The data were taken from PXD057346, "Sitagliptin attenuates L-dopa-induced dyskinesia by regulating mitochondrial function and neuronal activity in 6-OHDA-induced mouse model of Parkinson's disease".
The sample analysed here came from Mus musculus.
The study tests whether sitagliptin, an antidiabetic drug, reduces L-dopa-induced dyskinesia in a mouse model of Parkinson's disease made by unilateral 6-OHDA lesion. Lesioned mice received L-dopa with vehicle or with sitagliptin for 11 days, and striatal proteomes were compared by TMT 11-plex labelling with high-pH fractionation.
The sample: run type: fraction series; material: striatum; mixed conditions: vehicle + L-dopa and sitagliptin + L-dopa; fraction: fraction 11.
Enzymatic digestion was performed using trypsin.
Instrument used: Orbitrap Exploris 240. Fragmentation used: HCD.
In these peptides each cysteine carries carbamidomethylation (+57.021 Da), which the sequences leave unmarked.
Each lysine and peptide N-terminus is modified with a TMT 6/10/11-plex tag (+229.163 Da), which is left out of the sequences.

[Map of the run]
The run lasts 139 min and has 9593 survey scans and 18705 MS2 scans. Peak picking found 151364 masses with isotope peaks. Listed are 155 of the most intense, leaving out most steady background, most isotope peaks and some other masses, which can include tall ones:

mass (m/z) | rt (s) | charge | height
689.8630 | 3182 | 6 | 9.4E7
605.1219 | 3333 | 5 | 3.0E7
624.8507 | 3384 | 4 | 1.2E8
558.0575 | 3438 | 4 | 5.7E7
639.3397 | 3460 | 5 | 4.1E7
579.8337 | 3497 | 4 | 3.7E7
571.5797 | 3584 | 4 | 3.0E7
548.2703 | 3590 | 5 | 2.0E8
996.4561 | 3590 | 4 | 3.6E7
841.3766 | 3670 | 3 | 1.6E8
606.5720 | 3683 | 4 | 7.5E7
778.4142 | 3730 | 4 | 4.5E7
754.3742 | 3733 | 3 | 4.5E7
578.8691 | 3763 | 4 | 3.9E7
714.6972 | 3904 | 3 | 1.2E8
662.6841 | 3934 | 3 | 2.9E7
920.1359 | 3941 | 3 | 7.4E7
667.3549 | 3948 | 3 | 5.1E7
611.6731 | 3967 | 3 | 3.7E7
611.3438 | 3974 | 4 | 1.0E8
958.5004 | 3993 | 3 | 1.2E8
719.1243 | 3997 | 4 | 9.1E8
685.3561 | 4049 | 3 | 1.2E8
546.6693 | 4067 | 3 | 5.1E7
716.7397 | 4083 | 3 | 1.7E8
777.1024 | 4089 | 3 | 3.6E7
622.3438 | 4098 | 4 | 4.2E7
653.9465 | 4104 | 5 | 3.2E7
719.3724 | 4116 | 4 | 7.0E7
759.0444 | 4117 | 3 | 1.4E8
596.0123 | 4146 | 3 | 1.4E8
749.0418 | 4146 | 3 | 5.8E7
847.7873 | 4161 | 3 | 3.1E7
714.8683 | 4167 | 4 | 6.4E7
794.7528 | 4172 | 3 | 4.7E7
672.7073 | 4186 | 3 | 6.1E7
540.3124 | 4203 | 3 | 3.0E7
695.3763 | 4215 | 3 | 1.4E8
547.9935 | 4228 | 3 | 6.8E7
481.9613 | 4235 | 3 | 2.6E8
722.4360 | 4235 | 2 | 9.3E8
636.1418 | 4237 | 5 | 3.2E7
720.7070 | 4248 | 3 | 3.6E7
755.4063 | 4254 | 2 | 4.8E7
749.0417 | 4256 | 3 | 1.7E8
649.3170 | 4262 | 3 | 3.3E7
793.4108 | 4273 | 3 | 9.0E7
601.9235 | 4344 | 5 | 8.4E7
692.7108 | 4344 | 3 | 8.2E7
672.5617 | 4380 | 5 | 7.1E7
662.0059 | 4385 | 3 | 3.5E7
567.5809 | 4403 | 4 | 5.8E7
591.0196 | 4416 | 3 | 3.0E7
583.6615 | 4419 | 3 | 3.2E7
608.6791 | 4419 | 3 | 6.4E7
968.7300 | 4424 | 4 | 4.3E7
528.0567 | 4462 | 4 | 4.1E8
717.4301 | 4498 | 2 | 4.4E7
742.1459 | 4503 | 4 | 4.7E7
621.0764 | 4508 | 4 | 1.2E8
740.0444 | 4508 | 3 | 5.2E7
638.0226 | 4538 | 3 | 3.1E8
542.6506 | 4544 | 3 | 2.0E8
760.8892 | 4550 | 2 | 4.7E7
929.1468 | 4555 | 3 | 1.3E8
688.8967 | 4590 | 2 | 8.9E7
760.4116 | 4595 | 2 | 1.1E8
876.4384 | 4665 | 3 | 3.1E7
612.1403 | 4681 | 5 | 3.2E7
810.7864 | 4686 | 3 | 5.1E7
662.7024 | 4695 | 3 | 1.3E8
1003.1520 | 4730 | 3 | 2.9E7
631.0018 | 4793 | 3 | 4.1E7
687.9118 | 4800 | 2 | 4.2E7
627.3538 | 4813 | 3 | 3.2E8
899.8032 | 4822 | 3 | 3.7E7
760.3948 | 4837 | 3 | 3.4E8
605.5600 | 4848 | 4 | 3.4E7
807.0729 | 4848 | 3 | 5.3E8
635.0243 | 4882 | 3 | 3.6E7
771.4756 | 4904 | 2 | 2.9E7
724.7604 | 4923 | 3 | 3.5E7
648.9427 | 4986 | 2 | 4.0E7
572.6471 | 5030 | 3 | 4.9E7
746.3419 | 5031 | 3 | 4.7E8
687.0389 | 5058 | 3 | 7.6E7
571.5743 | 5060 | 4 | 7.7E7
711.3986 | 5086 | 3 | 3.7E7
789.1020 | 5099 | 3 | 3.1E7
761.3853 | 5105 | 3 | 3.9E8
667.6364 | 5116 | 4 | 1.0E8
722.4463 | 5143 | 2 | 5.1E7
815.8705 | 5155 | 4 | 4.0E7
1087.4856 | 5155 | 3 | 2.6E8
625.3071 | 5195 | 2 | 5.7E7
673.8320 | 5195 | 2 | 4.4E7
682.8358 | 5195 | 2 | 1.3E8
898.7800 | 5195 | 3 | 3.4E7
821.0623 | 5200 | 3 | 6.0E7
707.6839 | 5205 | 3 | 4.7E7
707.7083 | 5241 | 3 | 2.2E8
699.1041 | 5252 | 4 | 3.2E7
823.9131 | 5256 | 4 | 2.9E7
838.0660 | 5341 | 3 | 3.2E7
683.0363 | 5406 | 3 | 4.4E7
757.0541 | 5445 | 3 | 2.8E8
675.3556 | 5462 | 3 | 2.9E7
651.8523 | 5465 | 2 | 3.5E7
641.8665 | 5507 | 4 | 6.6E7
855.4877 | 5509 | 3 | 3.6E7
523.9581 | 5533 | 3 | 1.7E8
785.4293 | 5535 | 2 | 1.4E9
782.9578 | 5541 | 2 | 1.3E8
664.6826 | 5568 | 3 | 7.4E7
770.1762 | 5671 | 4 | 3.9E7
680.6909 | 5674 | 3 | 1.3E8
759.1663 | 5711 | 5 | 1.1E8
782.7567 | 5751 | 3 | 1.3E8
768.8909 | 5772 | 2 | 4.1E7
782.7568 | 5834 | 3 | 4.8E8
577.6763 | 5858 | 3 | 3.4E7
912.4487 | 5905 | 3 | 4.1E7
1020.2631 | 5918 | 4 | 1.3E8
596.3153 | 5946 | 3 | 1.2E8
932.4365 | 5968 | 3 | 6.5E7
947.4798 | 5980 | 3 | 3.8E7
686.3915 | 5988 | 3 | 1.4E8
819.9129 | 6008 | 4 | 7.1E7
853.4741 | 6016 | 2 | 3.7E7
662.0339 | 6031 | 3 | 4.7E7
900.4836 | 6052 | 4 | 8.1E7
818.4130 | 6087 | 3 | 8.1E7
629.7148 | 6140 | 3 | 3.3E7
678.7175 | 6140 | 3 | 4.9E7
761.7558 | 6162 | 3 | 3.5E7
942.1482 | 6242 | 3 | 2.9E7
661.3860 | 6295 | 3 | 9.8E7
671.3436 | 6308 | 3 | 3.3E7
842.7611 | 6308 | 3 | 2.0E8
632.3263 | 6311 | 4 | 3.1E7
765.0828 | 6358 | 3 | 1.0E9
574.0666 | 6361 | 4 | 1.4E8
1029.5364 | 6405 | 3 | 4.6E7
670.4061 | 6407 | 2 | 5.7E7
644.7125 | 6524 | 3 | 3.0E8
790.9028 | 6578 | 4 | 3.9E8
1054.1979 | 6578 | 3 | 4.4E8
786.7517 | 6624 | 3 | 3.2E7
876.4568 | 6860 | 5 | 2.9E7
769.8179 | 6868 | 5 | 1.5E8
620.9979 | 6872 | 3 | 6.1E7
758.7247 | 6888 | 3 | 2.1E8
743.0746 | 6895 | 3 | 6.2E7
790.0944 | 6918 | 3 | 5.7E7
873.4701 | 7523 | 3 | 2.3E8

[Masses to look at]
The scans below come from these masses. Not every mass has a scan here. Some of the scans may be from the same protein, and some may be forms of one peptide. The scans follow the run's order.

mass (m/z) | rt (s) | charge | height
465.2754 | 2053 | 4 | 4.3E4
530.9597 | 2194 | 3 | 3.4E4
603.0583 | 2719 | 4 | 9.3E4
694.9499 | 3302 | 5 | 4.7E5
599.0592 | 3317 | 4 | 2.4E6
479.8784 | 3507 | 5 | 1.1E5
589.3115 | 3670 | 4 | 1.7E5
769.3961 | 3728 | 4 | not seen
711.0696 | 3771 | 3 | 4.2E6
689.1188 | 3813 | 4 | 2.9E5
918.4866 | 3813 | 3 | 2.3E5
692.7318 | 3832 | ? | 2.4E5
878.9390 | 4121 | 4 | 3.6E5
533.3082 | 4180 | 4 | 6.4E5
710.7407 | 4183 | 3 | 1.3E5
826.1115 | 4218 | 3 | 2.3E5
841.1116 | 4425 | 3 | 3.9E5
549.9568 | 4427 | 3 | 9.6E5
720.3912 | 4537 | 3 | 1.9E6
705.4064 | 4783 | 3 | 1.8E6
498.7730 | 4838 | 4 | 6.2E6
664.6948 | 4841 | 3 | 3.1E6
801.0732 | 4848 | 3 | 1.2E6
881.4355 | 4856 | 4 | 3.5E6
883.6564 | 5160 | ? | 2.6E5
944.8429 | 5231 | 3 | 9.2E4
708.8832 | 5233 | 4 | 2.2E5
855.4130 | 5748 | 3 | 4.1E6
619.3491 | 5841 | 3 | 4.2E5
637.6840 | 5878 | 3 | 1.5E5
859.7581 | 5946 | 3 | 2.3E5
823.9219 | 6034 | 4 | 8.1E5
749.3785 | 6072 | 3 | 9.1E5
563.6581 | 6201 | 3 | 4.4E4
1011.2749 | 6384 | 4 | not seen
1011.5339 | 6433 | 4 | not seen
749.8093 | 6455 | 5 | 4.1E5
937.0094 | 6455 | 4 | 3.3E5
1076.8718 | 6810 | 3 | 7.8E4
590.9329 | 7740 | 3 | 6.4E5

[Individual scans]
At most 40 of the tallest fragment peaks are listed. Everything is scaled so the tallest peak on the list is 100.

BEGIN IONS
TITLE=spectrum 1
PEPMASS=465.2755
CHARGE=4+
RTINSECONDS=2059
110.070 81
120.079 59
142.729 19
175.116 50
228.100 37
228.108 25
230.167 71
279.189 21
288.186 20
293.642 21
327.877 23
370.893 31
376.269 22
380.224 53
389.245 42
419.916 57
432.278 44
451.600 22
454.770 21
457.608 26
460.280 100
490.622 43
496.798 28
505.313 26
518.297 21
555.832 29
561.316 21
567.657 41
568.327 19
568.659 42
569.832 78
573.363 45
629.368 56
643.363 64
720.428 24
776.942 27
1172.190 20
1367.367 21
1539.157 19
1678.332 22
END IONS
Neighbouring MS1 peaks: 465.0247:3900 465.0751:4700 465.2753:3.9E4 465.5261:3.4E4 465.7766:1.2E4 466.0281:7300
Possible peptides:
1) RKHEEFIATIR, 99%
Peaks accounted for: {"110.070": "immonium H", "120.079": "immonium F", "175.116": "y1", "230.167": "intact tag", "380.224": "b5^3", "389.245": "y3", "432.278": "b3-NH3^2", "460.280": "y4", "490.622": "b8^3", "496.798": "b4-NH3^2", "505.313": "b4^2", "561.316": "b5-NH3^2", "569.832": "b5^2", "573.363": "y5", "643.363": "b6^2", "720.428": "y6", "776.942": "b9-H2O^2"}

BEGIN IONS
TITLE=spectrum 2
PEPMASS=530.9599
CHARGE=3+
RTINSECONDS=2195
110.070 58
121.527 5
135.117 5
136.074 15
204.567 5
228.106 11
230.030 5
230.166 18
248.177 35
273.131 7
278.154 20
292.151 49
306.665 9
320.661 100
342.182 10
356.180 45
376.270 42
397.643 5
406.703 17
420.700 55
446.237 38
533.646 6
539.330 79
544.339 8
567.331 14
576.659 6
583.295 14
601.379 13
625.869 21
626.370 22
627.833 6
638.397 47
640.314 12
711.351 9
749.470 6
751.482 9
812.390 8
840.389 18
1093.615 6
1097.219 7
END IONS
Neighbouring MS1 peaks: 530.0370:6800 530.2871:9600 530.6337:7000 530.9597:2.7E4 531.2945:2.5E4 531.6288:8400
Possible peptides:
1) TDHGAEIVYK, 99%
Peaks accounted for: {"110.070": "immonium H", "136.074": "immonium Y", "230.166": "intact tag", "292.151": "b3^2", "320.661": "b4^2", "356.180": "b5^2", "376.270": "y1", "420.700": "b6^2", "446.237": "b2", "539.330": "y2", "583.295": "b3", "638.397": "y3", "640.314": "b4", "711.351": "b5", "751.482": "y4", "840.389": "b6"}

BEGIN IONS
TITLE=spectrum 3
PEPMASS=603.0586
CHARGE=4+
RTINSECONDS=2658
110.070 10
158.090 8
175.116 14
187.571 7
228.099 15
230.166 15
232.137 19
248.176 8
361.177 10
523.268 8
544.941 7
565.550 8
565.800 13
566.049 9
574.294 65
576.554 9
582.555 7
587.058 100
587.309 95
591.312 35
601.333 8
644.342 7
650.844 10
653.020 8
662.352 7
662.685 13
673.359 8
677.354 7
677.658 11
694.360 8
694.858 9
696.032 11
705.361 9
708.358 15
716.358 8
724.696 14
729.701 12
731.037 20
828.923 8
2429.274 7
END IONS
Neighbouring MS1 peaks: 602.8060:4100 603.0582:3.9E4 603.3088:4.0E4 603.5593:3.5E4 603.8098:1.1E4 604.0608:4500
Possible peptides:
1) GTADVTRDLQEM[+15.9949]KEEGR, 90%
Peaks accounted for: {"158.090": "y1-NH3", "175.116": "y1", "230.166": "intact tag", "232.137": "y2", "361.177": "y3", "523.268": "b8^2", "574.294": "b4", "587.058": "precursor-CH4SO^4", "587.309": "precursor-CH4SO^4 iso1", "673.359": "b5", "708.358": "b11^2"}

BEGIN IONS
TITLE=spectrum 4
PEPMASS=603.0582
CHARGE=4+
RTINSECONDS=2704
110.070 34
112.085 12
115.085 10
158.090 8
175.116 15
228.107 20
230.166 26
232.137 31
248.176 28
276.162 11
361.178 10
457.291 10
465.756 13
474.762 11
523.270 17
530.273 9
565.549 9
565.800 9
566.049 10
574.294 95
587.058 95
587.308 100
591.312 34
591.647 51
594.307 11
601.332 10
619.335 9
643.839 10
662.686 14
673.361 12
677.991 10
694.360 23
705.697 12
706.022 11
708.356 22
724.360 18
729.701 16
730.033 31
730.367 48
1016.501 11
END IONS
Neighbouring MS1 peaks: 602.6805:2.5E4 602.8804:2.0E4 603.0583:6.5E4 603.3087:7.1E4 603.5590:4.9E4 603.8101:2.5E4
The same precursor as scan 3. Shared peaks include scan 3's b4, b5, b8^2, b11^2, y1, y2 and y3.
Possible peptides:
1) GTADVTRDLQEM[+15.9949]KEEGR, 99%
Peaks accounted for: {"112.085": "immonium R-NH3", "158.090": "y1-NH3", "175.116": "y1", "230.166": "intact tag", "232.137": "y2", "361.178": "y3", "465.756": "b7^2", "523.270": "b8^2", "574.294": "b4", "587.058": "precursor-CH4SO^4", "587.308": "precursor-CH4SO^4 iso1", "643.839": "b10^2", "673.361": "b5", "708.356": "b11^2", "1016.501": "b14-NH3^2"}

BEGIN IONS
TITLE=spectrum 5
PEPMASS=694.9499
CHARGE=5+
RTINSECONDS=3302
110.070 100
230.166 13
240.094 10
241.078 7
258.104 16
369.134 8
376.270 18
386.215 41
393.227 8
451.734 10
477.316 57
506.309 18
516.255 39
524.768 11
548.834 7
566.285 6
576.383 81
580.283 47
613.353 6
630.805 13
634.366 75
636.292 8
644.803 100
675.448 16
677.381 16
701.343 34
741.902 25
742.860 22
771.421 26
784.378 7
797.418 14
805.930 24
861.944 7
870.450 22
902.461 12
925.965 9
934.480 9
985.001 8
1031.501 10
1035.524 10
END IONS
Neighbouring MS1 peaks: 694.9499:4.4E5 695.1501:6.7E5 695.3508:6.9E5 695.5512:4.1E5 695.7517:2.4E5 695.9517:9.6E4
Possible peptides:
1) YIQHMEQELTTQEQEQERQHVVTK, 99%
Peaks accounted for: {"110.070": "immonium H", "230.166": "intact tag", "240.094": "int. EQ-H2O", "258.104": "int. EQ", "376.270": "y1", "386.215": "b4^2", "393.227": "b1", "451.734": "b5^2", "477.316": "y2", "506.309": "b2", "516.255": "b6^2", "548.834": "y7^2", "576.383": "y3", "580.283": "b7^2", "613.353": "y8^2", "634.366": "b3", "636.292": "b8-NH3^2", "644.803": "b8^2", "675.448": "y4", "677.381": "y9^2", "701.343": "b9^2", "741.902": "y10^2", "742.860": "b10-H2O^2", "771.421": "b4", "797.418": "y11-NH3^2", "805.930": "y11^2", "861.944": "y12-NH3^2", "870.450": "y12^2", "902.461": "b5", "925.965": "y13-NH3^2", "934.480": "y13^2", "985.001": "y14^2", "1031.501": "b6", "1035.524": "y15^2"}

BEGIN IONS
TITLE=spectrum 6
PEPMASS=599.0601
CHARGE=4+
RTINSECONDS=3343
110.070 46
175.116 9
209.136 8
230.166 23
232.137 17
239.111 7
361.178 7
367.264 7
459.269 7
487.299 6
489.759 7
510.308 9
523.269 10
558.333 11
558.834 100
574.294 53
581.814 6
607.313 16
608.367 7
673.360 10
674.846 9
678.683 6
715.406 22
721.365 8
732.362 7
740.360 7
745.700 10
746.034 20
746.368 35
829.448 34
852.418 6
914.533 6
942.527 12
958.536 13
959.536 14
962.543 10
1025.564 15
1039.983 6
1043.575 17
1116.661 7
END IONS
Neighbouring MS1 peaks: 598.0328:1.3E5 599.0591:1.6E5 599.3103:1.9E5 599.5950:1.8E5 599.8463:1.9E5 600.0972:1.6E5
Against scan 4, this peptide measures about 15.99 Da lighter. The peaks in common include that scan's b4, b5, b8^2, y1, y2 and y3.
Possible peptides:
1) GTADVTRDLQEMKEEGR, 99%
Peaks accounted for: {"175.116": "y1", "230.166": "intact tag", "232.137": "y2", "361.178": "y3", "459.269": "b3", "489.759": "y6^2", "523.269": "b8^2", "574.294": "b4", "607.313": "y13^3", "673.360": "b5", "674.846": "y9^2", "721.365": "b15^3", "732.362": "y10^2", "852.418": "y12-NH3^2"}

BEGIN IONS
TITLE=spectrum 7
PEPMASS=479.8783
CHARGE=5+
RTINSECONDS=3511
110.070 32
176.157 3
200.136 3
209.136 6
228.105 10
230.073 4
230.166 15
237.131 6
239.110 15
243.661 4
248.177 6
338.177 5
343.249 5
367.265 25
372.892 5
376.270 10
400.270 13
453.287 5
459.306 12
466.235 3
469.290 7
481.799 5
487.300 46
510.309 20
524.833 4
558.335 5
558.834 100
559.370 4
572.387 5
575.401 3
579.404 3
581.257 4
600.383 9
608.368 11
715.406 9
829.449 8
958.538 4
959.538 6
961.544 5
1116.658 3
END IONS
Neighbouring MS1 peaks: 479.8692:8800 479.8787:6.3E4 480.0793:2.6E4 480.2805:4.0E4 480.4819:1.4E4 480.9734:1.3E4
Possible peptides:
1) IGSLDNITHVPGGGN[+0.9840]KK, 98%
Peaks accounted for: {"110.070": "immonium H", "209.136": "int. HV-CO", "230.073": "int. DN", "230.166": "intact tag", "237.131": "int. HV", "239.110": "int. TH", "338.177": "int. THV", "343.249": "b1", "367.265": "y2^2", "372.892": "y7^3", "376.270": "y1", "400.270": "b2", "453.287": "y4^2", "459.306": "a3", "466.235": "int. NITH", "469.290": "b3-H2O", "481.799": "y5^2", "487.300": "b3", "510.309": "y6^2", "558.834": "y7^2", "572.387": "a4", "600.383": "b4", "608.368": "y8^2", "715.406": "b5", "829.449": "b6", "1116.658": "y7"}

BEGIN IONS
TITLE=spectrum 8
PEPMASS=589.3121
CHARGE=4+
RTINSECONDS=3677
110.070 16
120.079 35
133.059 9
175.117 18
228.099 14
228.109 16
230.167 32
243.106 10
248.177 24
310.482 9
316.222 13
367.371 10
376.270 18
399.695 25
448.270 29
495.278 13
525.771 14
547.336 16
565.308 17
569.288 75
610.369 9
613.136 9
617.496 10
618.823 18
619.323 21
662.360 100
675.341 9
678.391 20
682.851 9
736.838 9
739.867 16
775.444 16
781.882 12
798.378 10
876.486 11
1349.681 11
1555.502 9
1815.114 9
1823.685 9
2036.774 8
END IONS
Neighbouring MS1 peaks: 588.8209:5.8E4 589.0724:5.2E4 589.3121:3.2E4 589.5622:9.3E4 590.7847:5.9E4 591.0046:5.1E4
Possible peptides:
1) AFVDLTNQVSCSGDVKR, 99%
Peaks accounted for: {"120.079": "immonium F", "175.117": "y1", "230.167": "intact tag", "243.106": "int. NQ", "316.222": "y3^2", "448.270": "b2", "525.771": "y7^2", "547.336": "b3", "569.288": "y8^2", "618.823": "y9^2", "619.323": "y9^2 iso1", "662.360": "b4", "682.851": "y10^2", "739.867": "y11^2", "775.444": "b5", "781.882": "y12-NH3^2", "876.486": "b6"}

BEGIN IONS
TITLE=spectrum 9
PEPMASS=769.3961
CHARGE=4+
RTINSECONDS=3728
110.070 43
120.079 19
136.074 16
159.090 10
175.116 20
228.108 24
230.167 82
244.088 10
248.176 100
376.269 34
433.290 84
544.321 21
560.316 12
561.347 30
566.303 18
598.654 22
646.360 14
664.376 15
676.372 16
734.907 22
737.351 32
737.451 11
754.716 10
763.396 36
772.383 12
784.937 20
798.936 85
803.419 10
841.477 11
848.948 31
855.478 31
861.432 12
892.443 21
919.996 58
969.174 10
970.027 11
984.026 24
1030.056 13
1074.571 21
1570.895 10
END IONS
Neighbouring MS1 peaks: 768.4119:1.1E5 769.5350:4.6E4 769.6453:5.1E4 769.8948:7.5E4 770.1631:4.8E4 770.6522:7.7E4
Possible peptides:
1) SESIGGTPIRGALQIEQSEESDQGK, 90%
Peaks accounted for: {"230.167": "intact tag", "244.088": "int. DQ", "376.269": "y1", "433.290": "y2", "544.321": "y3-NH3", "561.347": "y3", "676.372": "y4", "734.907": "b13^2", "763.396": "y5", "798.936": "b14^2", "855.478": "b15^2", "861.432": "b7", "892.443": "y6", "919.996": "b16^2", "984.026": "b17^2"}

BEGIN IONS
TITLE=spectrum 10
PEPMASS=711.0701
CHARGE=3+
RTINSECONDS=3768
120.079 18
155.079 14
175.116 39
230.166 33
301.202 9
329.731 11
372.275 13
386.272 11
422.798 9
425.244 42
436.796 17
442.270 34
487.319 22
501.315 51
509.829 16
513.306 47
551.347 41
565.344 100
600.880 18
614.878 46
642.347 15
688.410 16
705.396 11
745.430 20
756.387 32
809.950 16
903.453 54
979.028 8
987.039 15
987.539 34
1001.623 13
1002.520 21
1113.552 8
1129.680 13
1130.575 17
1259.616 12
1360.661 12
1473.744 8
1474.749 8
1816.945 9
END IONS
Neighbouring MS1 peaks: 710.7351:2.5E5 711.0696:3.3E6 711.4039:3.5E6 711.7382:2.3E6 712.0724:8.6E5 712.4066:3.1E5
Possible peptides:
1) AKLTEQVFNEAPGIR, 99%
Peaks accounted for: {"120.079": "immonium F", "155.079": "int. PG", "175.116": "y1", "230.166": "intact tag", "301.202": "b1", "329.731": "b2^2", "386.272": "b3^2", "425.244": "y4-NH3", "436.796": "b4^2", "442.270": "y4", "501.315": "b5^2", "513.306": "y5", "565.344": "b6^2", "614.878": "b7^2", "642.347": "y6", "688.410": "b8^2", "705.396": "precursor-NH3^3", "745.430": "b9^2", "756.387": "y7", "809.950": "b10^2", "903.453": "y8", "1001.623": "b5", "1002.520": "y9", "1113.552": "y10-NH3", "1129.680": "b6", "1130.575": "y10", "1259.616": "y11", "1360.661": "y12", "1473.744": "y13", "1474.749": "y13 iso1"}

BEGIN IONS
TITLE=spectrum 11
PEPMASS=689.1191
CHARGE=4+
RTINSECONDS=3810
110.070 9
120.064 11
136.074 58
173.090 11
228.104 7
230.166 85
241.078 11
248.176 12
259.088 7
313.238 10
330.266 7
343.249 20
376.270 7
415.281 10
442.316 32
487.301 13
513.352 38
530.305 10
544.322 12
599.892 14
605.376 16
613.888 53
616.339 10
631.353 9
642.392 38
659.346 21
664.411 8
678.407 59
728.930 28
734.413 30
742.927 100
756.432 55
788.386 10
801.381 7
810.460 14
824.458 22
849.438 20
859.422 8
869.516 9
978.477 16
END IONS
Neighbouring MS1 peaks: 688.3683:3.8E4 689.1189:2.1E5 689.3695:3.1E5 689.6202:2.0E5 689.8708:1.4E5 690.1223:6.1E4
Possible peptides:
1) LVAENLKEEYQEDGKEAT, 99%
Peaks accounted for: {"120.064": "y1", "136.074": "immonium Y", "173.090": "y2-H2O", "230.166": "intact tag", "241.078": "int. EE-H2O", "259.088": "int. EE", "343.249": "b1", "415.281": "int. GK", "442.316": "b2", "487.301": "int. KE", "513.352": "b3", "530.305": "int. DGK", "544.322": "int. GKE", "605.376": "b7-NH3^2", "613.888": "b7^2", "616.339": "int. KEE", "642.392": "b4", "659.346": "int. EDGK", "678.407": "b8^2", "734.413": "y5", "742.927": "b9^2", "756.432": "b5", "824.458": "b10^2", "849.438": "y6", "869.516": "b6", "978.477": "y7"}

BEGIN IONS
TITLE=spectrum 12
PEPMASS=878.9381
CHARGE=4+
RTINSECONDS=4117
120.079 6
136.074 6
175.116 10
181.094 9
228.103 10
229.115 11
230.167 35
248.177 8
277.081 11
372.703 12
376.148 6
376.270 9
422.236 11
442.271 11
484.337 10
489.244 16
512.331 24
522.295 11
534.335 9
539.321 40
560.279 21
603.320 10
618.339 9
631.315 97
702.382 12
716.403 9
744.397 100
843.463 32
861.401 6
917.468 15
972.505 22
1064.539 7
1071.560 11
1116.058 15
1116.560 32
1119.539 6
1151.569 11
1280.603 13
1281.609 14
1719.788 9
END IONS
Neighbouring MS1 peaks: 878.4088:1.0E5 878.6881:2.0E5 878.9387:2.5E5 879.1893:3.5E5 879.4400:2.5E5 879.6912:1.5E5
Possible peptides:
1) SGDAAIVEM[+15.9949]VPGKPM[+15.9949]CVESFSQYPPLGR, 99%
Peaks accounted for: {"120.079": "immonium F", "136.074": "immonium Y", "175.116": "y1", "229.115": "int. VE", "230.167": "intact tag", "277.081": "int. EM[+15.9949]", "376.148": "int. VEM[+15.9949]", "442.271": "y4", "489.244": "b3", "512.331": "int. PGK", "522.295": "y5-NH3", "539.321": "y5", "560.279": "b4", "603.320": "a5", "631.315": "b5", "702.382": "y6", "716.403": "a6", "744.397": "b6", "843.463": "b7", "917.468": "y8", "972.505": "b8", "1064.539": "y9", "1119.539": "b9", "1151.569": "y10", "1280.603": "y11", "1281.609": "y11 iso1", "1719.788": "y15-CH4SO"}

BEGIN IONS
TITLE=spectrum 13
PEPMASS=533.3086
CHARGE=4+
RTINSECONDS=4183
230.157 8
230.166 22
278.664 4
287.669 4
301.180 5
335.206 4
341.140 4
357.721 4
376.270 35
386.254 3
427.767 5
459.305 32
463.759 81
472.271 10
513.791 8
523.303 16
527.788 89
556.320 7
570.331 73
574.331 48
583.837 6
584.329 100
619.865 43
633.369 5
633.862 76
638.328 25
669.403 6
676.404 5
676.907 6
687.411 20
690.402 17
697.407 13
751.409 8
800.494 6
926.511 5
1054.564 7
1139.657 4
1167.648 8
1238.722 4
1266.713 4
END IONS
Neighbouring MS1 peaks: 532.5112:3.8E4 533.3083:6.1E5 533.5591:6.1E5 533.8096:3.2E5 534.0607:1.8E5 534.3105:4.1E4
Possible peptides:
1) GTGRIPDQLVILDM[+15.9949]K, 99%
Peaks accounted for: {"230.166": "intact tag", "301.180": "b4^2", "341.140": "int. PDQ", "357.721": "b5^2", "376.270": "y1", "459.305": "y2-CH4SO", "463.759": "b7^2", "523.303": "y2", "527.788": "b8^2", "574.331": "y3-CH4SO", "584.329": "b9^2", "633.862": "b10^2", "638.328": "y3", "687.411": "y4-CH4SO", "690.402": "b11^2", "697.407": "b5-NH3", "751.409": "y4", "800.494": "y5-CH4SO", "926.511": "b7", "1054.564": "b8", "1139.657": "a9", "1167.648": "b9", "1238.722": "a10", "1266.713": "b10"}

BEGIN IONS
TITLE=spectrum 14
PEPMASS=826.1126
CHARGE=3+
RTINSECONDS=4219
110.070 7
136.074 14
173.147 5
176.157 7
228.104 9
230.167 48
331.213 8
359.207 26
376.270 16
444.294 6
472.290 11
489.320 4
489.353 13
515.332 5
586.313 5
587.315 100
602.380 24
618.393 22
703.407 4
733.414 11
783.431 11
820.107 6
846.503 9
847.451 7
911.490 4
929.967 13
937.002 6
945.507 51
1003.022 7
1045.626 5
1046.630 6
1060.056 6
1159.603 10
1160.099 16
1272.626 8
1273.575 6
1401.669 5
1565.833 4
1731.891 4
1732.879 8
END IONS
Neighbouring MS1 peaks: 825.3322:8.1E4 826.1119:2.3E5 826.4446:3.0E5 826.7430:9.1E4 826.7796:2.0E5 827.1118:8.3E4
Possible peptides:
1) EIDPVQCSDKLDELK, 99%
Peaks accounted for: {"230.167": "intact tag", "331.213": "a1", "359.207": "b1", "376.270": "y1", "444.294": "a2", "472.290": "b2", "489.353": "y2", "587.315": "b3", "602.380": "y6^2", "618.393": "y3", "703.407": "y8^2", "733.414": "y4", "783.431": "b5", "820.107": "precursor-H2O^3", "846.503": "y5", "847.451": "y10^2", "911.490": "b6", "929.967": "b12^2", "937.002": "y12-NH3^2", "945.507": "y12^2", "1003.022": "y13^2", "1273.575": "b9", "1565.833": "y9"}

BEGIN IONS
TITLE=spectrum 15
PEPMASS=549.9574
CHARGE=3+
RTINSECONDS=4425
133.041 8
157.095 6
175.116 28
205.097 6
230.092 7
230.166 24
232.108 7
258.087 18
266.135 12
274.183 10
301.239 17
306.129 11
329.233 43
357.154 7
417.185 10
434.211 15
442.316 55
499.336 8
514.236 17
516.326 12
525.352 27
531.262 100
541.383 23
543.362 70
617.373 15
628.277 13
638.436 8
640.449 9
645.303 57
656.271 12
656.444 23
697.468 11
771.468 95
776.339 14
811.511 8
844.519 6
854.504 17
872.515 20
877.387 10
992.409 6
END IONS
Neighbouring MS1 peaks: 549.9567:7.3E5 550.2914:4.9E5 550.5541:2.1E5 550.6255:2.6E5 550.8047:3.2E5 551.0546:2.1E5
Possible peptides:
1) VLTLDTMNPCVR, 99%
Peaks accounted for: {"133.041": "immonium C(cam)", "175.116": "y1", "230.092": "int. PC-CO", "230.166": "intact tag", "258.087": "int. PC", "266.135": "y4^2", "274.183": "y2", "301.239": "a1", "329.233": "b1", "357.154": "int. PCV", "417.185": "y3-NH3", "434.211": "y3", "442.316": "b2", "514.236": "y4-NH3", "525.352": "b3-H2O", "531.262": "y4", "543.362": "b3", "628.277": "y5-NH3", "638.436": "b4-H2O", "645.303": "y5", "656.444": "b4", "771.468": "b5", "776.339": "y6", "844.519": "a6", "854.504": "b6-H2O", "872.515": "b6", "877.387": "y7", "992.409": "y8"}

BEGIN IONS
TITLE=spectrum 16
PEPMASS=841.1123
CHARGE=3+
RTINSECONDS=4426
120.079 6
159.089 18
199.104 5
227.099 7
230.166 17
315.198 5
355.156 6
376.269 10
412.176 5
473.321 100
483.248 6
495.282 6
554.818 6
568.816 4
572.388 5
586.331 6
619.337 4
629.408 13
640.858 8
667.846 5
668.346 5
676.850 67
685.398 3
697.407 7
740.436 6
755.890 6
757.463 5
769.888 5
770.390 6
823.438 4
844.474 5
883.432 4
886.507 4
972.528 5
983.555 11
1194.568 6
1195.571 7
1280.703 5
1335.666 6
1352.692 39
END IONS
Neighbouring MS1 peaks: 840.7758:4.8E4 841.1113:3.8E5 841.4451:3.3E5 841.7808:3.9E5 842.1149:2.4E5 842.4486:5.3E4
Possible peptides:
1) TVRQFQFTDWPEQGVPK, 99%
Peaks accounted for: {"120.079": "immonium F", "159.089": "immonium W", "199.104": "int. PE-CO", "227.099": "int. PE", "230.166": "intact tag", "355.156": "int. PEQ", "376.269": "y1", "412.176": "int. PEQG", "473.321": "y2", "495.282": "b6^2", "568.816": "b7^2", "572.388": "y3", "619.337": "b8^2", "629.408": "y4", "667.846": "b9-H2O^2", "668.346": "b9-H2O^2 iso1", "676.850": "b9^2", "697.407": "b4-NH3", "740.436": "y5-NH3", "757.463": "y5", "769.888": "b10^2", "770.390": "b10^2 iso1", "844.474": "b5-NH3", "886.507": "y6", "972.528": "b6-NH3", "983.555": "y7", "1335.666": "b9-NH3", "1352.692": "b9"}

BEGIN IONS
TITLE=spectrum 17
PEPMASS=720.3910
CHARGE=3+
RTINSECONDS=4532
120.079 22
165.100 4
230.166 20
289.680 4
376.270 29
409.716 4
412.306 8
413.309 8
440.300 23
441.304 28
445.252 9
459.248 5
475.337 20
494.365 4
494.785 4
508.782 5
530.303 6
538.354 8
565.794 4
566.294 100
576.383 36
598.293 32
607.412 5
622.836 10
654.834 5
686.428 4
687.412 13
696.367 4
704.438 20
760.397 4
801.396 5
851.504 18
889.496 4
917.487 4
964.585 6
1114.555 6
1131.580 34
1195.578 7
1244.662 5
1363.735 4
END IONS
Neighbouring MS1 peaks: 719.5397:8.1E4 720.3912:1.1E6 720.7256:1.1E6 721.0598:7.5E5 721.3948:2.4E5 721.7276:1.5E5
Possible peptides:
1) M[+15.9949]RYEGVVDIFQTVK, 99%
Peaks accounted for: {"120.079": "immonium F", "230.166": "intact tag", "376.270": "y1", "475.337": "y2", "576.383": "y3", "598.293": "b8^2", "654.834": "b9^2", "686.428": "y4-H2O", "687.412": "y4-NH3", "704.438": "y4", "851.504": "y5", "917.487": "b6-CH4SO", "964.585": "y6", "1131.580": "b8-CH4SO", "1195.578": "b8", "1244.662": "b9-CH4SO"}

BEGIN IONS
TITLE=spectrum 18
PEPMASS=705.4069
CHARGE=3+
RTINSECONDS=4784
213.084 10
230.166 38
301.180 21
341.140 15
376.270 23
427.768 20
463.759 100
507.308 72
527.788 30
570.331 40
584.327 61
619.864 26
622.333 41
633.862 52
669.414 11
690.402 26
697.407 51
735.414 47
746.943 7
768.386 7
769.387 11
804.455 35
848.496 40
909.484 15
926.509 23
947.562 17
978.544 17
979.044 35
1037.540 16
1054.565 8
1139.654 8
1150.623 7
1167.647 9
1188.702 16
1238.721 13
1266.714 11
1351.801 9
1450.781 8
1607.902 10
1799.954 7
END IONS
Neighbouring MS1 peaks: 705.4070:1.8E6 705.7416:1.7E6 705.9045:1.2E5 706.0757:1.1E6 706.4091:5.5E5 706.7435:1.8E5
Relative to scan 13, the neutral mass is about 16.01 Da lighter. Shared peaks include scan 13's b8, b8^2, b9, b9^2, b10, b10^2, b11^2 and y1. Moved by the same mass: scan 13's y2 to 507.308, y3 to 622.333, y4 to 735.414.
Possible peptides:
1) GTGRIPDQLVILDMK, 99%
Peaks accounted for: {"213.084": "int. PD", "230.166": "intact tag", "301.180": "b4^2", "341.140": "int. PDQ", "376.270": "y1", "463.759": "b7^2", "507.308": "y2", "527.788": "b8^2", "584.327": "b9^2", "622.333": "y3", "633.862": "b10^2", "690.402": "b11^2", "697.407": "b5-NH3", "735.414": "y4", "746.943": "b12^2", "804.455": "b13^2", "848.496": "y5", "909.484": "b7-NH3", "926.509": "b7", "947.562": "y6", "1037.540": "b8-NH3", "1054.565": "b8", "1139.654": "a9", "1150.623": "b9-NH3", "1167.647": "b9", "1188.702": "y8", "1238.721": "a10", "1266.714": "b10", "1607.902": "b13"}

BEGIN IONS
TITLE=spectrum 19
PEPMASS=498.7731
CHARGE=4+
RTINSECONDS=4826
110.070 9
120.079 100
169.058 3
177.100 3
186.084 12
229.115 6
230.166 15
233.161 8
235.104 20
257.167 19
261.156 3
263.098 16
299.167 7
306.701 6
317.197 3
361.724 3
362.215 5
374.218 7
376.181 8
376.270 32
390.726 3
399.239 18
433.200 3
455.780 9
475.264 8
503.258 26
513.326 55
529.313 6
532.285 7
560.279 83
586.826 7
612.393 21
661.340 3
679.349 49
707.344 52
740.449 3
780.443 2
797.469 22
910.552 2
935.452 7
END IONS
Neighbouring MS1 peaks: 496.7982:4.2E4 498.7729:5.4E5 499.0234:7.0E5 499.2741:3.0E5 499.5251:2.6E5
Possible peptides:
1) SGEGFIDFIGQVHK, 99%
Peaks accounted for: {"110.070": "immonium H", "120.079": "immonium F", "186.084": "int. GQ", "229.115": "int. ID", "230.166": "intact tag", "233.161": "int. FI-CO", "235.104": "int. DF-CO", "257.167": "y2^2", "261.156": "int. FI", "263.098": "int. DF", "299.167": "int. IGQ", "306.701": "y3^2", "317.197": "b1", "362.215": "y4-NH3^2", "374.218": "b2", "376.181": "int. FID", "376.270": "y1", "390.726": "y5-NH3^2", "399.239": "y5^2", "433.200": "int. GFID", "455.780": "y6^2", "475.264": "a3", "503.258": "b3", "513.326": "y2", "529.313": "y7^2", "532.285": "a4", "560.279": "b4", "586.826": "y8^2", "612.393": "y3", "679.349": "a5", "707.344": "b5", "740.449": "y4", "780.443": "y5-NH3", "797.469": "y5", "910.552": "y6", "935.452": "b7"}

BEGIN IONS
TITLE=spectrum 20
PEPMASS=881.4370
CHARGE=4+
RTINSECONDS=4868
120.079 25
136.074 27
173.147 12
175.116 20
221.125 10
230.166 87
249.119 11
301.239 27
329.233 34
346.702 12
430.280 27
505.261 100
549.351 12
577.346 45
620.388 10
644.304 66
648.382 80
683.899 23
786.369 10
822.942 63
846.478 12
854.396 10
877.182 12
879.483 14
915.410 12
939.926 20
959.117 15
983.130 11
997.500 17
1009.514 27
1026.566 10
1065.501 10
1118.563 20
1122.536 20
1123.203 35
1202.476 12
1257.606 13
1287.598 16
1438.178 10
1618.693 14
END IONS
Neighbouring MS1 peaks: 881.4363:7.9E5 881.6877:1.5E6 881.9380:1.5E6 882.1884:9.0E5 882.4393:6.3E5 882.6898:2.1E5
Possible peptides:
1) VTFAPTYKYDLFSEDYDTSEKCR, 99%
Peaks accounted for: {"120.079": "immonium F", "136.074": "immonium Y", "175.116": "y1", "221.125": "int. TF-CO", "230.166": "intact tag", "249.119": "int. TF", "301.239": "a1", "329.233": "b1", "346.702": "y3^2", "430.280": "b2", "505.261": "y6^2", "549.351": "a3", "577.346": "b3", "620.388": "a4", "644.304": "y8^2", "648.382": "b4", "683.899": "b8^2", "822.942": "b10^2", "846.478": "b6", "877.182": "precursor-NH3^4", "879.483": "b11^2", "939.926": "y13^2", "959.117": "y19^3", "997.500": "int. PTYKYD", "1009.514": "y6", "1065.501": "y22^3", "1118.563": "b15^2", "1257.606": "b17^2", "1287.598": "y8", "1438.178": "y19^2", "1618.693": "y11"}

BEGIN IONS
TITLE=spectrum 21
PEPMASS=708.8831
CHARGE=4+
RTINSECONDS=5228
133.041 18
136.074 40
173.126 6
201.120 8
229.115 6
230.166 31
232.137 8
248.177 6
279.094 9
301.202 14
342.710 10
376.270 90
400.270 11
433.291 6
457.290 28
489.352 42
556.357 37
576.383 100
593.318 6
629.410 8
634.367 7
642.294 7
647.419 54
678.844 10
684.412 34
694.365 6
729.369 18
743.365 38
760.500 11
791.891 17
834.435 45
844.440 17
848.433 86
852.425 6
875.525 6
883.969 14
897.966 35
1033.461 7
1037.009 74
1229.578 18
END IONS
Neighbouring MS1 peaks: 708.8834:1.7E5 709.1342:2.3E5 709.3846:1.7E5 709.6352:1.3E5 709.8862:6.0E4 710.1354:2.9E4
Possible peptides:
1) AVGVQCPVCREPLVYDLASLK, 99%
Peaks accounted for: {"133.041": "immonium C(cam)", "136.074": "immonium Y", "173.126": "int. SL-CO", "201.120": "int. SL", "229.115": "int. DL", "230.166": "intact tag", "279.094": "int. YD", "301.202": "b1", "376.270": "y1", "400.270": "b2", "457.290": "b3", "489.352": "y2", "556.357": "b4", "576.383": "y3", "629.410": "y4-H2O", "642.294": "int. PVCRE", "647.419": "y4", "678.844": "b10^2", "684.412": "b5", "743.365": "b11^2", "760.500": "y5", "791.891": "b12^2", "844.440": "b6", "848.433": "b13^2", "875.525": "y6", "897.966": "b14^2", "1037.009": "b16^2"}

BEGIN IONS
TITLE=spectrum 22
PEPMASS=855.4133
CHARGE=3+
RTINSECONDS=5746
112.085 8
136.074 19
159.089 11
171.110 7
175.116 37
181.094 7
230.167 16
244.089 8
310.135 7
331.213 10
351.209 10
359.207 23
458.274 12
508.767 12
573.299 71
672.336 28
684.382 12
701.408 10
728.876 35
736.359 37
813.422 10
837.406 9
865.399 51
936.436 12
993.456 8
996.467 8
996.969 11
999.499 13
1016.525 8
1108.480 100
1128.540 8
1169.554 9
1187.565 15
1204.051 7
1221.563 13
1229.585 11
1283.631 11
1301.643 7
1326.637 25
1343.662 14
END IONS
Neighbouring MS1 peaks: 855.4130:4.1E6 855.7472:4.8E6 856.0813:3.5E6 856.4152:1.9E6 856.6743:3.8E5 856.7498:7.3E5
Possible peptides:
1) EVDYEAGDIPTEWEAWIRR, 99%
Peaks accounted for: {"112.085": "immonium R-NH3", "136.074": "immonium Y", "159.089": "immonium W", "175.116": "y1", "230.167": "intact tag", "244.089": "int. AGD", "331.213": "a1", "351.209": "y5^2", "359.207": "b1", "458.274": "b2", "508.767": "y7^2", "573.299": "b3", "672.336": "y10^2", "684.382": "y5-NH3", "701.408": "y5", "728.876": "y11^2", "736.359": "b4", "813.422": "y6-NH3", "837.406": "a5", "865.399": "b5", "936.436": "b6", "993.456": "b7", "996.467": "y16^2", "996.969": "y16^2 iso1", "999.499": "y7-NH3", "1016.525": "y7", "1108.480": "b8", "1128.540": "y8-NH3", "1221.563": "b9", "1229.585": "y9-NH3", "1326.637": "y10-NH3", "1343.662": "y10"}

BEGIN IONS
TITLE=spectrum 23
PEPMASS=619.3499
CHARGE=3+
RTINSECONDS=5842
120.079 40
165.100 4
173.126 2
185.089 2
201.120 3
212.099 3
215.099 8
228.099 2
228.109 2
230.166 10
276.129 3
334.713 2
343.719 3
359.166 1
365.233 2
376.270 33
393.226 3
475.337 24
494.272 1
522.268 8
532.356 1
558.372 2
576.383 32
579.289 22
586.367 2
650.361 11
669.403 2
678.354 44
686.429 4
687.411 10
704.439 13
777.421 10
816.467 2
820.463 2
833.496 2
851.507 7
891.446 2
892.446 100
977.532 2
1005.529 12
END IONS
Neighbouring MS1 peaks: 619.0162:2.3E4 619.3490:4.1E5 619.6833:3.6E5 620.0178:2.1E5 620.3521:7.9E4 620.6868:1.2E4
Compared with scan 17, this peptide measures about 303.12 Da lighter. The peaks in common include that scan's y1, y2, y3, y4 and y5. Shifted by that mass: that scan's b8 to 892.446 (b6 here).
Possible peptides:
1) YEGVVDIFQTVK, 99%
Peaks accounted for: {"120.079": "immonium F", "173.126": "int. TV-CO", "201.120": "int. TV", "215.099": "int. VD", "230.166": "intact tag", "276.129": "int. FQ", "343.719": "y4-H2O^2", "365.233": "a1", "376.270": "y1", "393.226": "b1", "475.337": "y2", "494.272": "a2", "522.268": "b2", "558.372": "y3-H2O", "576.383": "y3", "579.289": "b3", "650.361": "a4", "678.354": "b4", "686.429": "y4-H2O", "687.411": "y4-NH3", "704.439": "y4", "777.421": "b5", "833.496": "y5-H2O", "851.507": "y5", "892.446": "b6", "977.532": "a7", "1005.529": "b7"}

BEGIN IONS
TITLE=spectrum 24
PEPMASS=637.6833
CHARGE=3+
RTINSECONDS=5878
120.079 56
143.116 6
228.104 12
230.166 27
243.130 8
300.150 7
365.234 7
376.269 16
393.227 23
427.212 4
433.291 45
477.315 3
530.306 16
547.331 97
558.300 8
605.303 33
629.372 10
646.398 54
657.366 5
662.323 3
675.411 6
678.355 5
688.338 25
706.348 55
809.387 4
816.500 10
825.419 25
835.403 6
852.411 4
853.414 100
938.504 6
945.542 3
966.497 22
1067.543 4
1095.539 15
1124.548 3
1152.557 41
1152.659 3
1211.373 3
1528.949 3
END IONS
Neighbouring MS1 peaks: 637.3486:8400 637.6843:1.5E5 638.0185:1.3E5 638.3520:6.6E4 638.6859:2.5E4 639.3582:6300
Possible peptides:
1) YPDTFLEGIVNGK, 99%
Peaks accounted for: {"120.079": "immonium F", "230.166": "intact tag", "243.130": "int. LE", "300.150": "int. LEG", "365.234": "a1", "376.269": "y1", "393.227": "b1", "433.291": "y2", "530.306": "y3-NH3", "547.331": "y3", "605.303": "b3", "629.372": "y4-NH3", "646.398": "y4", "678.355": "a4", "688.338": "b4-H2O", "706.348": "b4", "816.500": "y6", "825.419": "a5", "835.403": "b5-H2O", "853.414": "b5", "938.504": "a6", "945.542": "y7", "966.497": "b6", "1067.543": "a7", "1095.539": "b7", "1152.557": "b8"}

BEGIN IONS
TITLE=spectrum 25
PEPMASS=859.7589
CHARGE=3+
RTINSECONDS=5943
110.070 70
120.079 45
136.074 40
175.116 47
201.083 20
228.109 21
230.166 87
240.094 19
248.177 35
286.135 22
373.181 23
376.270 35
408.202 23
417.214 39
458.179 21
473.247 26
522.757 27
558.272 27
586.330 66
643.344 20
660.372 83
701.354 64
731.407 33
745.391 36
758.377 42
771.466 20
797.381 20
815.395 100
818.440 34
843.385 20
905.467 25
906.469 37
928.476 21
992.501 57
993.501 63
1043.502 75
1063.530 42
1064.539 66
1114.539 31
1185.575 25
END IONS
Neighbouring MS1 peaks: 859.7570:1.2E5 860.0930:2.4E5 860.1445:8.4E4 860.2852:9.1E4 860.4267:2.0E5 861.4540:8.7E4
Possible peptides:
1) ENLDGGLDAAESLASSSAPAGFIR, 99%
Peaks accounted for: {"120.079": "immonium F", "175.116": "y1", "201.083": "int. AE", "230.166": "intact tag", "286.135": "int. LDG", "373.181": "int. PAGF", "473.247": "b2", "586.330": "b3", "643.344": "y6-NH3", "660.372": "y6", "701.354": "b4", "731.407": "y7", "758.377": "b5", "797.381": "b6-H2O", "815.395": "b6", "818.440": "y8", "905.467": "y9", "928.476": "b7", "992.501": "y10", "993.501": "y10 iso1", "1043.502": "b8", "1063.530": "y11", "1114.539": "b9", "1185.575": "b10"}

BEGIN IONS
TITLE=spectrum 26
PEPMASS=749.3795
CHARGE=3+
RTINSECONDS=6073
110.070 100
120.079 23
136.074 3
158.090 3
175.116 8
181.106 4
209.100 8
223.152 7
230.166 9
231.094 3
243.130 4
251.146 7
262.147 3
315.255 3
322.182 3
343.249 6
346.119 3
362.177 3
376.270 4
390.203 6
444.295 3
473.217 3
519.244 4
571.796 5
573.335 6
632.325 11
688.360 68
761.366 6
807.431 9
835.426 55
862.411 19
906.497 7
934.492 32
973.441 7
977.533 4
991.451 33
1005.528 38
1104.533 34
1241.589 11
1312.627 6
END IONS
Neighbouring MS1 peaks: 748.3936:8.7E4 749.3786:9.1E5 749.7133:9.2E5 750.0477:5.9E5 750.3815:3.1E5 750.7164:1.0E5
Possible peptides:
1) LTEDFVAHLETELEQSR, 99%
Peaks accounted for: {"110.070": "immonium H", "120.079": "immonium F", "158.090": "y1-NH3", "175.116": "y1", "181.106": "int. AH-CO", "209.100": "int. AH", "223.152": "int. HL-CO", "230.166": "intact tag", "231.094": "int. TE", "243.130": "int. LE", "251.146": "int. HL", "262.147": "y2", "315.255": "a1", "322.182": "int. AHL", "343.249": "b1", "346.119": "int. TED", "390.203": "y3", "444.295": "b2", "473.217": "int. LETE", "519.244": "y4", "571.796": "b8^2", "573.335": "b3", "632.325": "y5", "688.360": "b4", "761.366": "y6", "807.431": "a5", "835.426": "b5", "862.411": "y7", "906.497": "a6", "934.492": "b6", "973.441": "y8-H2O", "977.533": "a7", "991.451": "y8", "1005.528": "b7", "1104.533": "y9", "1241.589": "y10", "1312.627": "y11"}

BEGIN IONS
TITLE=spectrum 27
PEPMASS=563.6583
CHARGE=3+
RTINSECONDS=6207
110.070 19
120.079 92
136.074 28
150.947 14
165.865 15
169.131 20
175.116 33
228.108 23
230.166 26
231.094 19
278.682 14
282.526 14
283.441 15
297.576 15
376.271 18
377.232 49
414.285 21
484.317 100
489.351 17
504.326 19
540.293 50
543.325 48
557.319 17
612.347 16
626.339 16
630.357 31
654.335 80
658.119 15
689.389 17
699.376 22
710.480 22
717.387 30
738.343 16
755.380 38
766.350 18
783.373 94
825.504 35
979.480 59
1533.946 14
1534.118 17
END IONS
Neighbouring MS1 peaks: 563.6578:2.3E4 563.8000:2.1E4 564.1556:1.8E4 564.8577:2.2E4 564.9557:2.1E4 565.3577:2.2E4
Possible peptides:
1) IAESSFDLLPVIR, 99%
Peaks accounted for: {"120.079": "immonium F", "175.116": "y1", "230.166": "intact tag", "414.285": "b2", "484.317": "y4", "543.325": "b3", "612.347": "b4-H2O", "630.357": "b4", "689.389": "a5", "699.376": "b5-H2O", "710.480": "y6", "717.387": "b5", "825.504": "y7", "979.480": "b7"}

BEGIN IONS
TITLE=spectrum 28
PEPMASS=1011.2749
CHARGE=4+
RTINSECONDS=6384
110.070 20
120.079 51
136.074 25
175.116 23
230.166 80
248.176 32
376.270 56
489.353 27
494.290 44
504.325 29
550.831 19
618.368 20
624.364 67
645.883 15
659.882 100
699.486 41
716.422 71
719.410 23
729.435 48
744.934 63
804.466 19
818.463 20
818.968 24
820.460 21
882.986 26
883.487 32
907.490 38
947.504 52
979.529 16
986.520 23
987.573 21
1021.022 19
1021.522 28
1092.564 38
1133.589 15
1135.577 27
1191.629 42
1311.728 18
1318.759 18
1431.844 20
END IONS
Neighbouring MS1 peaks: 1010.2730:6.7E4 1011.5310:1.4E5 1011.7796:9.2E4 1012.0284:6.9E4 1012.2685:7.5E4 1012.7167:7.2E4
Possible peptides:
1) SKPTDIFAIGFEEM[+15.9949]VELNAGNIVNASTTNQK, 99%
Peaks accounted for: {"120.079": "immonium F", "230.166": "intact tag", "376.270": "y1", "494.290": "b5^2", "504.325": "y2", "550.831": "b6^2", "618.368": "y3", "624.364": "b7^2", "659.882": "b8^2", "716.422": "b9^2", "719.410": "y4", "744.934": "b10^2", "818.463": "b11^2", "818.968": "b11^2 iso1", "820.460": "y5", "882.986": "b12^2", "883.487": "b12^2 iso1", "907.490": "y6", "947.504": "b13^2", "987.573": "b5", "1021.022": "b14^2", "1021.522": "b14^2 iso1", "1092.564": "y8", "1191.629": "b17^2", "1318.759": "b8", "1431.844": "b9"}

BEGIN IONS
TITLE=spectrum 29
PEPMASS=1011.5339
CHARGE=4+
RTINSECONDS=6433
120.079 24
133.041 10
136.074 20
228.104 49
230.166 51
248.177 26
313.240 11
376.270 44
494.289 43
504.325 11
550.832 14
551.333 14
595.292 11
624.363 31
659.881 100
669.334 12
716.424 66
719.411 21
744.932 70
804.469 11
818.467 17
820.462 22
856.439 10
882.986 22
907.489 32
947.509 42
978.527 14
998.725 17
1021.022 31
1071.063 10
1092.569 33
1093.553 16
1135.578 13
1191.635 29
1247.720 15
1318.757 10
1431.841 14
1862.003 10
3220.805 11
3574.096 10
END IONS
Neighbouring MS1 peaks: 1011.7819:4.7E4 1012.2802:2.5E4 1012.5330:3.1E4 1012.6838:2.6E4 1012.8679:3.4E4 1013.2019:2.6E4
Possible peptides:
1) SKPTDIFAIGFEEM[+15.9949]VELNAGNIVNASTTNQK via the M+1 peak, 80%
2) SKPTDIFAIGFEEM[+15.9949]VELN[+0.9840]AGNIVNASTTNQK, 5%
Peaks accounted for (first sequence): {"120.079": "immonium F", "230.166": "intact tag", "376.270": "y1", "494.289": "b5^2", "504.325": "y2", "550.832": "b6^2", "551.333": "b6^2 iso1", "624.363": "b7^2", "659.881": "b8^2", "716.424": "b9^2", "719.411": "y4", "744.932": "b10^2", "818.467": "b11^2", "820.462": "y5", "882.986": "b12^2", "907.489": "y6", "947.509": "b13^2", "978.527": "y7", "1021.022": "b14^2", "1092.569": "y8", "1191.635": "y9", "1247.720": "b7", "1318.757": "b8", "1431.841": "b9"}

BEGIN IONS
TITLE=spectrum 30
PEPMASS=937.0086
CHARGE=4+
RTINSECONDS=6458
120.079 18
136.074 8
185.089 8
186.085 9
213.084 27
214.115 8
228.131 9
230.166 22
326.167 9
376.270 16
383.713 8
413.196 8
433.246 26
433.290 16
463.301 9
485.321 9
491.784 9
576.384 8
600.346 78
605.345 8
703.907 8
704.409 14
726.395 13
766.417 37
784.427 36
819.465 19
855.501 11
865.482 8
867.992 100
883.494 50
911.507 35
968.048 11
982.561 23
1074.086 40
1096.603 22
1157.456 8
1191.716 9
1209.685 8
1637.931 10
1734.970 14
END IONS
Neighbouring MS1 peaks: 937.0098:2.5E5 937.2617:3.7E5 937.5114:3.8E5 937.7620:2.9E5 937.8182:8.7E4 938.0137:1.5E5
Possible peptides:
1) LAADPSVVNLGQGFPDISPPSYVKEELSK, 99%
Peaks accounted for: {"120.079": "immonium F", "136.074": "immonium Y", "185.089": "int. PS", "186.085": "int. GQ", "213.084": "int. DP", "214.115": "int. VN", "228.131": "int. NL", "230.166": "intact tag", "326.167": "int. PDI", "376.270": "y1", "413.196": "int. PDIS", "463.301": "y2", "485.321": "b3", "576.384": "y3", "600.346": "b4", "766.417": "b6-H2O", "784.427": "b6", "819.465": "y10^2", "855.501": "a7", "865.482": "b7-H2O", "867.992": "y11^2", "883.494": "b7", "911.507": "y12^2", "968.048": "y13^2", "982.561": "b8", "1074.086": "y15^2", "1096.603": "b9", "1191.716": "y6", "1209.685": "b10", "1637.931": "y10", "1734.970": "y11"}

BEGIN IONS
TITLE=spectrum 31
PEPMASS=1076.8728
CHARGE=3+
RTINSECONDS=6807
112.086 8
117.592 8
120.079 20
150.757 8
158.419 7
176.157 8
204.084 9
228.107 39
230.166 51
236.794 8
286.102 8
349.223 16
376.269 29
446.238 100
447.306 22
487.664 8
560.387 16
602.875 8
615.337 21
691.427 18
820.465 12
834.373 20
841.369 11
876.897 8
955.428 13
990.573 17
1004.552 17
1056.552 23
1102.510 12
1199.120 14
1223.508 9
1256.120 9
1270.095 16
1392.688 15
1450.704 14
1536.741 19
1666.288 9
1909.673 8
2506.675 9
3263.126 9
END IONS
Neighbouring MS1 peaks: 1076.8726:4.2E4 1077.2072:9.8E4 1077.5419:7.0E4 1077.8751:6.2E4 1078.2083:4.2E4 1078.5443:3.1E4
Possible peptides:
1) TN[+0.9840]CLDCLDRTNSVQAFLGLEMLAK, 90%
Peaks accounted for: {"112.086": "immonium R-NH3", "120.079": "immonium F", "230.166": "intact tag", "376.269": "y1", "446.238": "b2", "447.306": "y2", "560.387": "y3", "691.427": "y4", "820.465": "y5", "834.373": "b5", "990.573": "y7"}

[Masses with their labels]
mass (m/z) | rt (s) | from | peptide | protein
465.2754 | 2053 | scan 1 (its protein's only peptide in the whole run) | RKHEEFIATIR | Zc2hc1a (rests on one peptide)
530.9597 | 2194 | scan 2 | TDHGAEIVYK | Mapt
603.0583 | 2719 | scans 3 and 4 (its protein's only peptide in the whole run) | GTADVTRDLQEM[+15.9949]KEEGR | Slc2a1 (rests on one peptide)
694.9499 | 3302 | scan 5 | YIQHMEQELTTQEQEQERQHVVTK | Rnf25
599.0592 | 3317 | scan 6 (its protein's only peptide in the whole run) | GTADVTRDLQEMKEEGR | Slc2a1 (rests on one peptide)
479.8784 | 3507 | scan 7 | IGSLDNITHVPGGGN[+0.9840]KK | Mapt
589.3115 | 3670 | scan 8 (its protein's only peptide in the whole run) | AFVDLTNQVSCSGDVKR | Pgm3 (rests on one peptide)
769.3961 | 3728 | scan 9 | SESIGGTPIRGALQIEQSEESDQGK | Ptprd
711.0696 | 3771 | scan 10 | AKLTEQVFNEAPGIR | Gpt
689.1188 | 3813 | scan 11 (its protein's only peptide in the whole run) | LVAENLKEEYQEDGKEAT | Ano10 (rests on one peptide)
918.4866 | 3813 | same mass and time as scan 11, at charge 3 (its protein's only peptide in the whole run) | LVAENLKEEYQEDGKEAT | Ano10 (rests on one peptide)
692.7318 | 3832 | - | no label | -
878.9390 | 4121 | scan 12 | SGDAAIVEM[+15.9949]VPGKPM[+15.9949]CVESFSQYPPLGR | Eef1a2
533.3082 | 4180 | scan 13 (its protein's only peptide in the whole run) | GTGRIPDQLVILDM[+15.9949]K | Tmed10 (rests on one peptide)
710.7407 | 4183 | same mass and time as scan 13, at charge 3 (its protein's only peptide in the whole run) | GTGRIPDQLVILDM[+15.9949]K | Tmed10 (rests on one peptide)
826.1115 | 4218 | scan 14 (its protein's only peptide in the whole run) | EIDPVQCSDKLDELK | Cep126 (rests on one peptide)
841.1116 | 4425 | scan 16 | TVRQFQFTDWPEQGVPK | Ptprd
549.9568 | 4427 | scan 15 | VLTLDTMNPCVR | Gpt
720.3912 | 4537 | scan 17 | M[+15.9949]RYEGVVDIFQTVK | Ptprd (or a close relative)
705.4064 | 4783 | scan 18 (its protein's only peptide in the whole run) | GTGRIPDQLVILDMK | Tmed10 (rests on one peptide)
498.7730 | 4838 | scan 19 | SGEGFIDFIGQVHK | Ptprd (or a close relative)
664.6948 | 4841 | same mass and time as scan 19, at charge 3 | SGEGFIDFIGQVHK | Ptprd (or a close relative)
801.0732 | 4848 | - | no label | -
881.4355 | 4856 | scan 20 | VTFAPTYKYDLFSEDYDTSEKCR | Synj1
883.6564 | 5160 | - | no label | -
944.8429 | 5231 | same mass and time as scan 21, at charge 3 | AVGVQCPVCREPLVYDLASLK | Rnf25
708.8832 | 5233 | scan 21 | AVGVQCPVCREPLVYDLASLK | Rnf25
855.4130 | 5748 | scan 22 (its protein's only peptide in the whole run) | EVDYEAGDIPTEWEAWIRR | Ndufaf2 (rests on one peptide)
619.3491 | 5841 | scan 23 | YEGVVDIFQTVK | Ptprd (or a close relative)
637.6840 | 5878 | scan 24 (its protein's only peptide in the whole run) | YPDTFLEGIVNGK | Kctd4 (rests on one peptide)
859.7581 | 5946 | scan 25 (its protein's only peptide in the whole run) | ENLDGGLDAAESLASSSAPAGFIR | Abl2 (rests on one peptide)
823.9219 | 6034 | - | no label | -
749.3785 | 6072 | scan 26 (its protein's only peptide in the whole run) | LTEDFVAHLETELEQSR | Evi5l (rests on one peptide)
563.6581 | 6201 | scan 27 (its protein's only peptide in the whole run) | IAESSFDLLPVIR | Ice1 (rests on one peptide)
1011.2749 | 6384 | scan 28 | SKPTDIFAIGFEEM[+15.9949]VELNAGNIVNASTTNQK | Synj1
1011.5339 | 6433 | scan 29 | SKPTDIFAIGFEEM[+15.9949]VELNAGNIVNASTTNQK via the M+1 peak (uncertain) | Synj1
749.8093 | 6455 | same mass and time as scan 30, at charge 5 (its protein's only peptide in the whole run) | LAADPSVVNLGQGFPDISPPSYVKEELSK | Kyat3 (rests on one peptide)
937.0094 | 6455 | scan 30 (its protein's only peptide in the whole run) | LAADPSVVNLGQGFPDISPPSYVKEELSK | Kyat3 (rests on one peptide)
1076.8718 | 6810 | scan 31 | TN[+0.9840]CLDCLDRTNSVQAFLGLEMLAK | Synj1
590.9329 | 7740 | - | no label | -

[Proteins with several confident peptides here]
- Scans 2 and 7: 2 peptides of Microtubule-associated protein tau (Mapt, P10637). These scans cover residues 646-662 and 678-687 of its 733 residues.
- Scans 5 and 21: 2 peptides of E3 ubiquitin-protein ligase RNF25 (Rnf25, Q9QZR0). These scans cover residues 164-187 and 190-210 of its 456 residues.
- Scans 9, 16, 17, 19 and 23: 5 peptides of Receptor-type tyrosine-protein phosphatase delta (Ptprd, Q64487). These scans cover residues 180-204, 1799-1829 and 1864-1877 of its 1912 residues. 3 of the peptides could also come from a close relative.
- Scans 10 and 15: 2 peptides of Alanine aminotransferase 1 (Gpt, Q8QZR5). These scans cover residues 20-31 and 390-404 of its 496 residues.
- Scans 20, 28, 29 and 31: 3 peptides of Synaptojanin-1 (Synj1, Q8CHC4). These scans cover residues 381-404, 579-609 and 778-800 of its 1574 residues.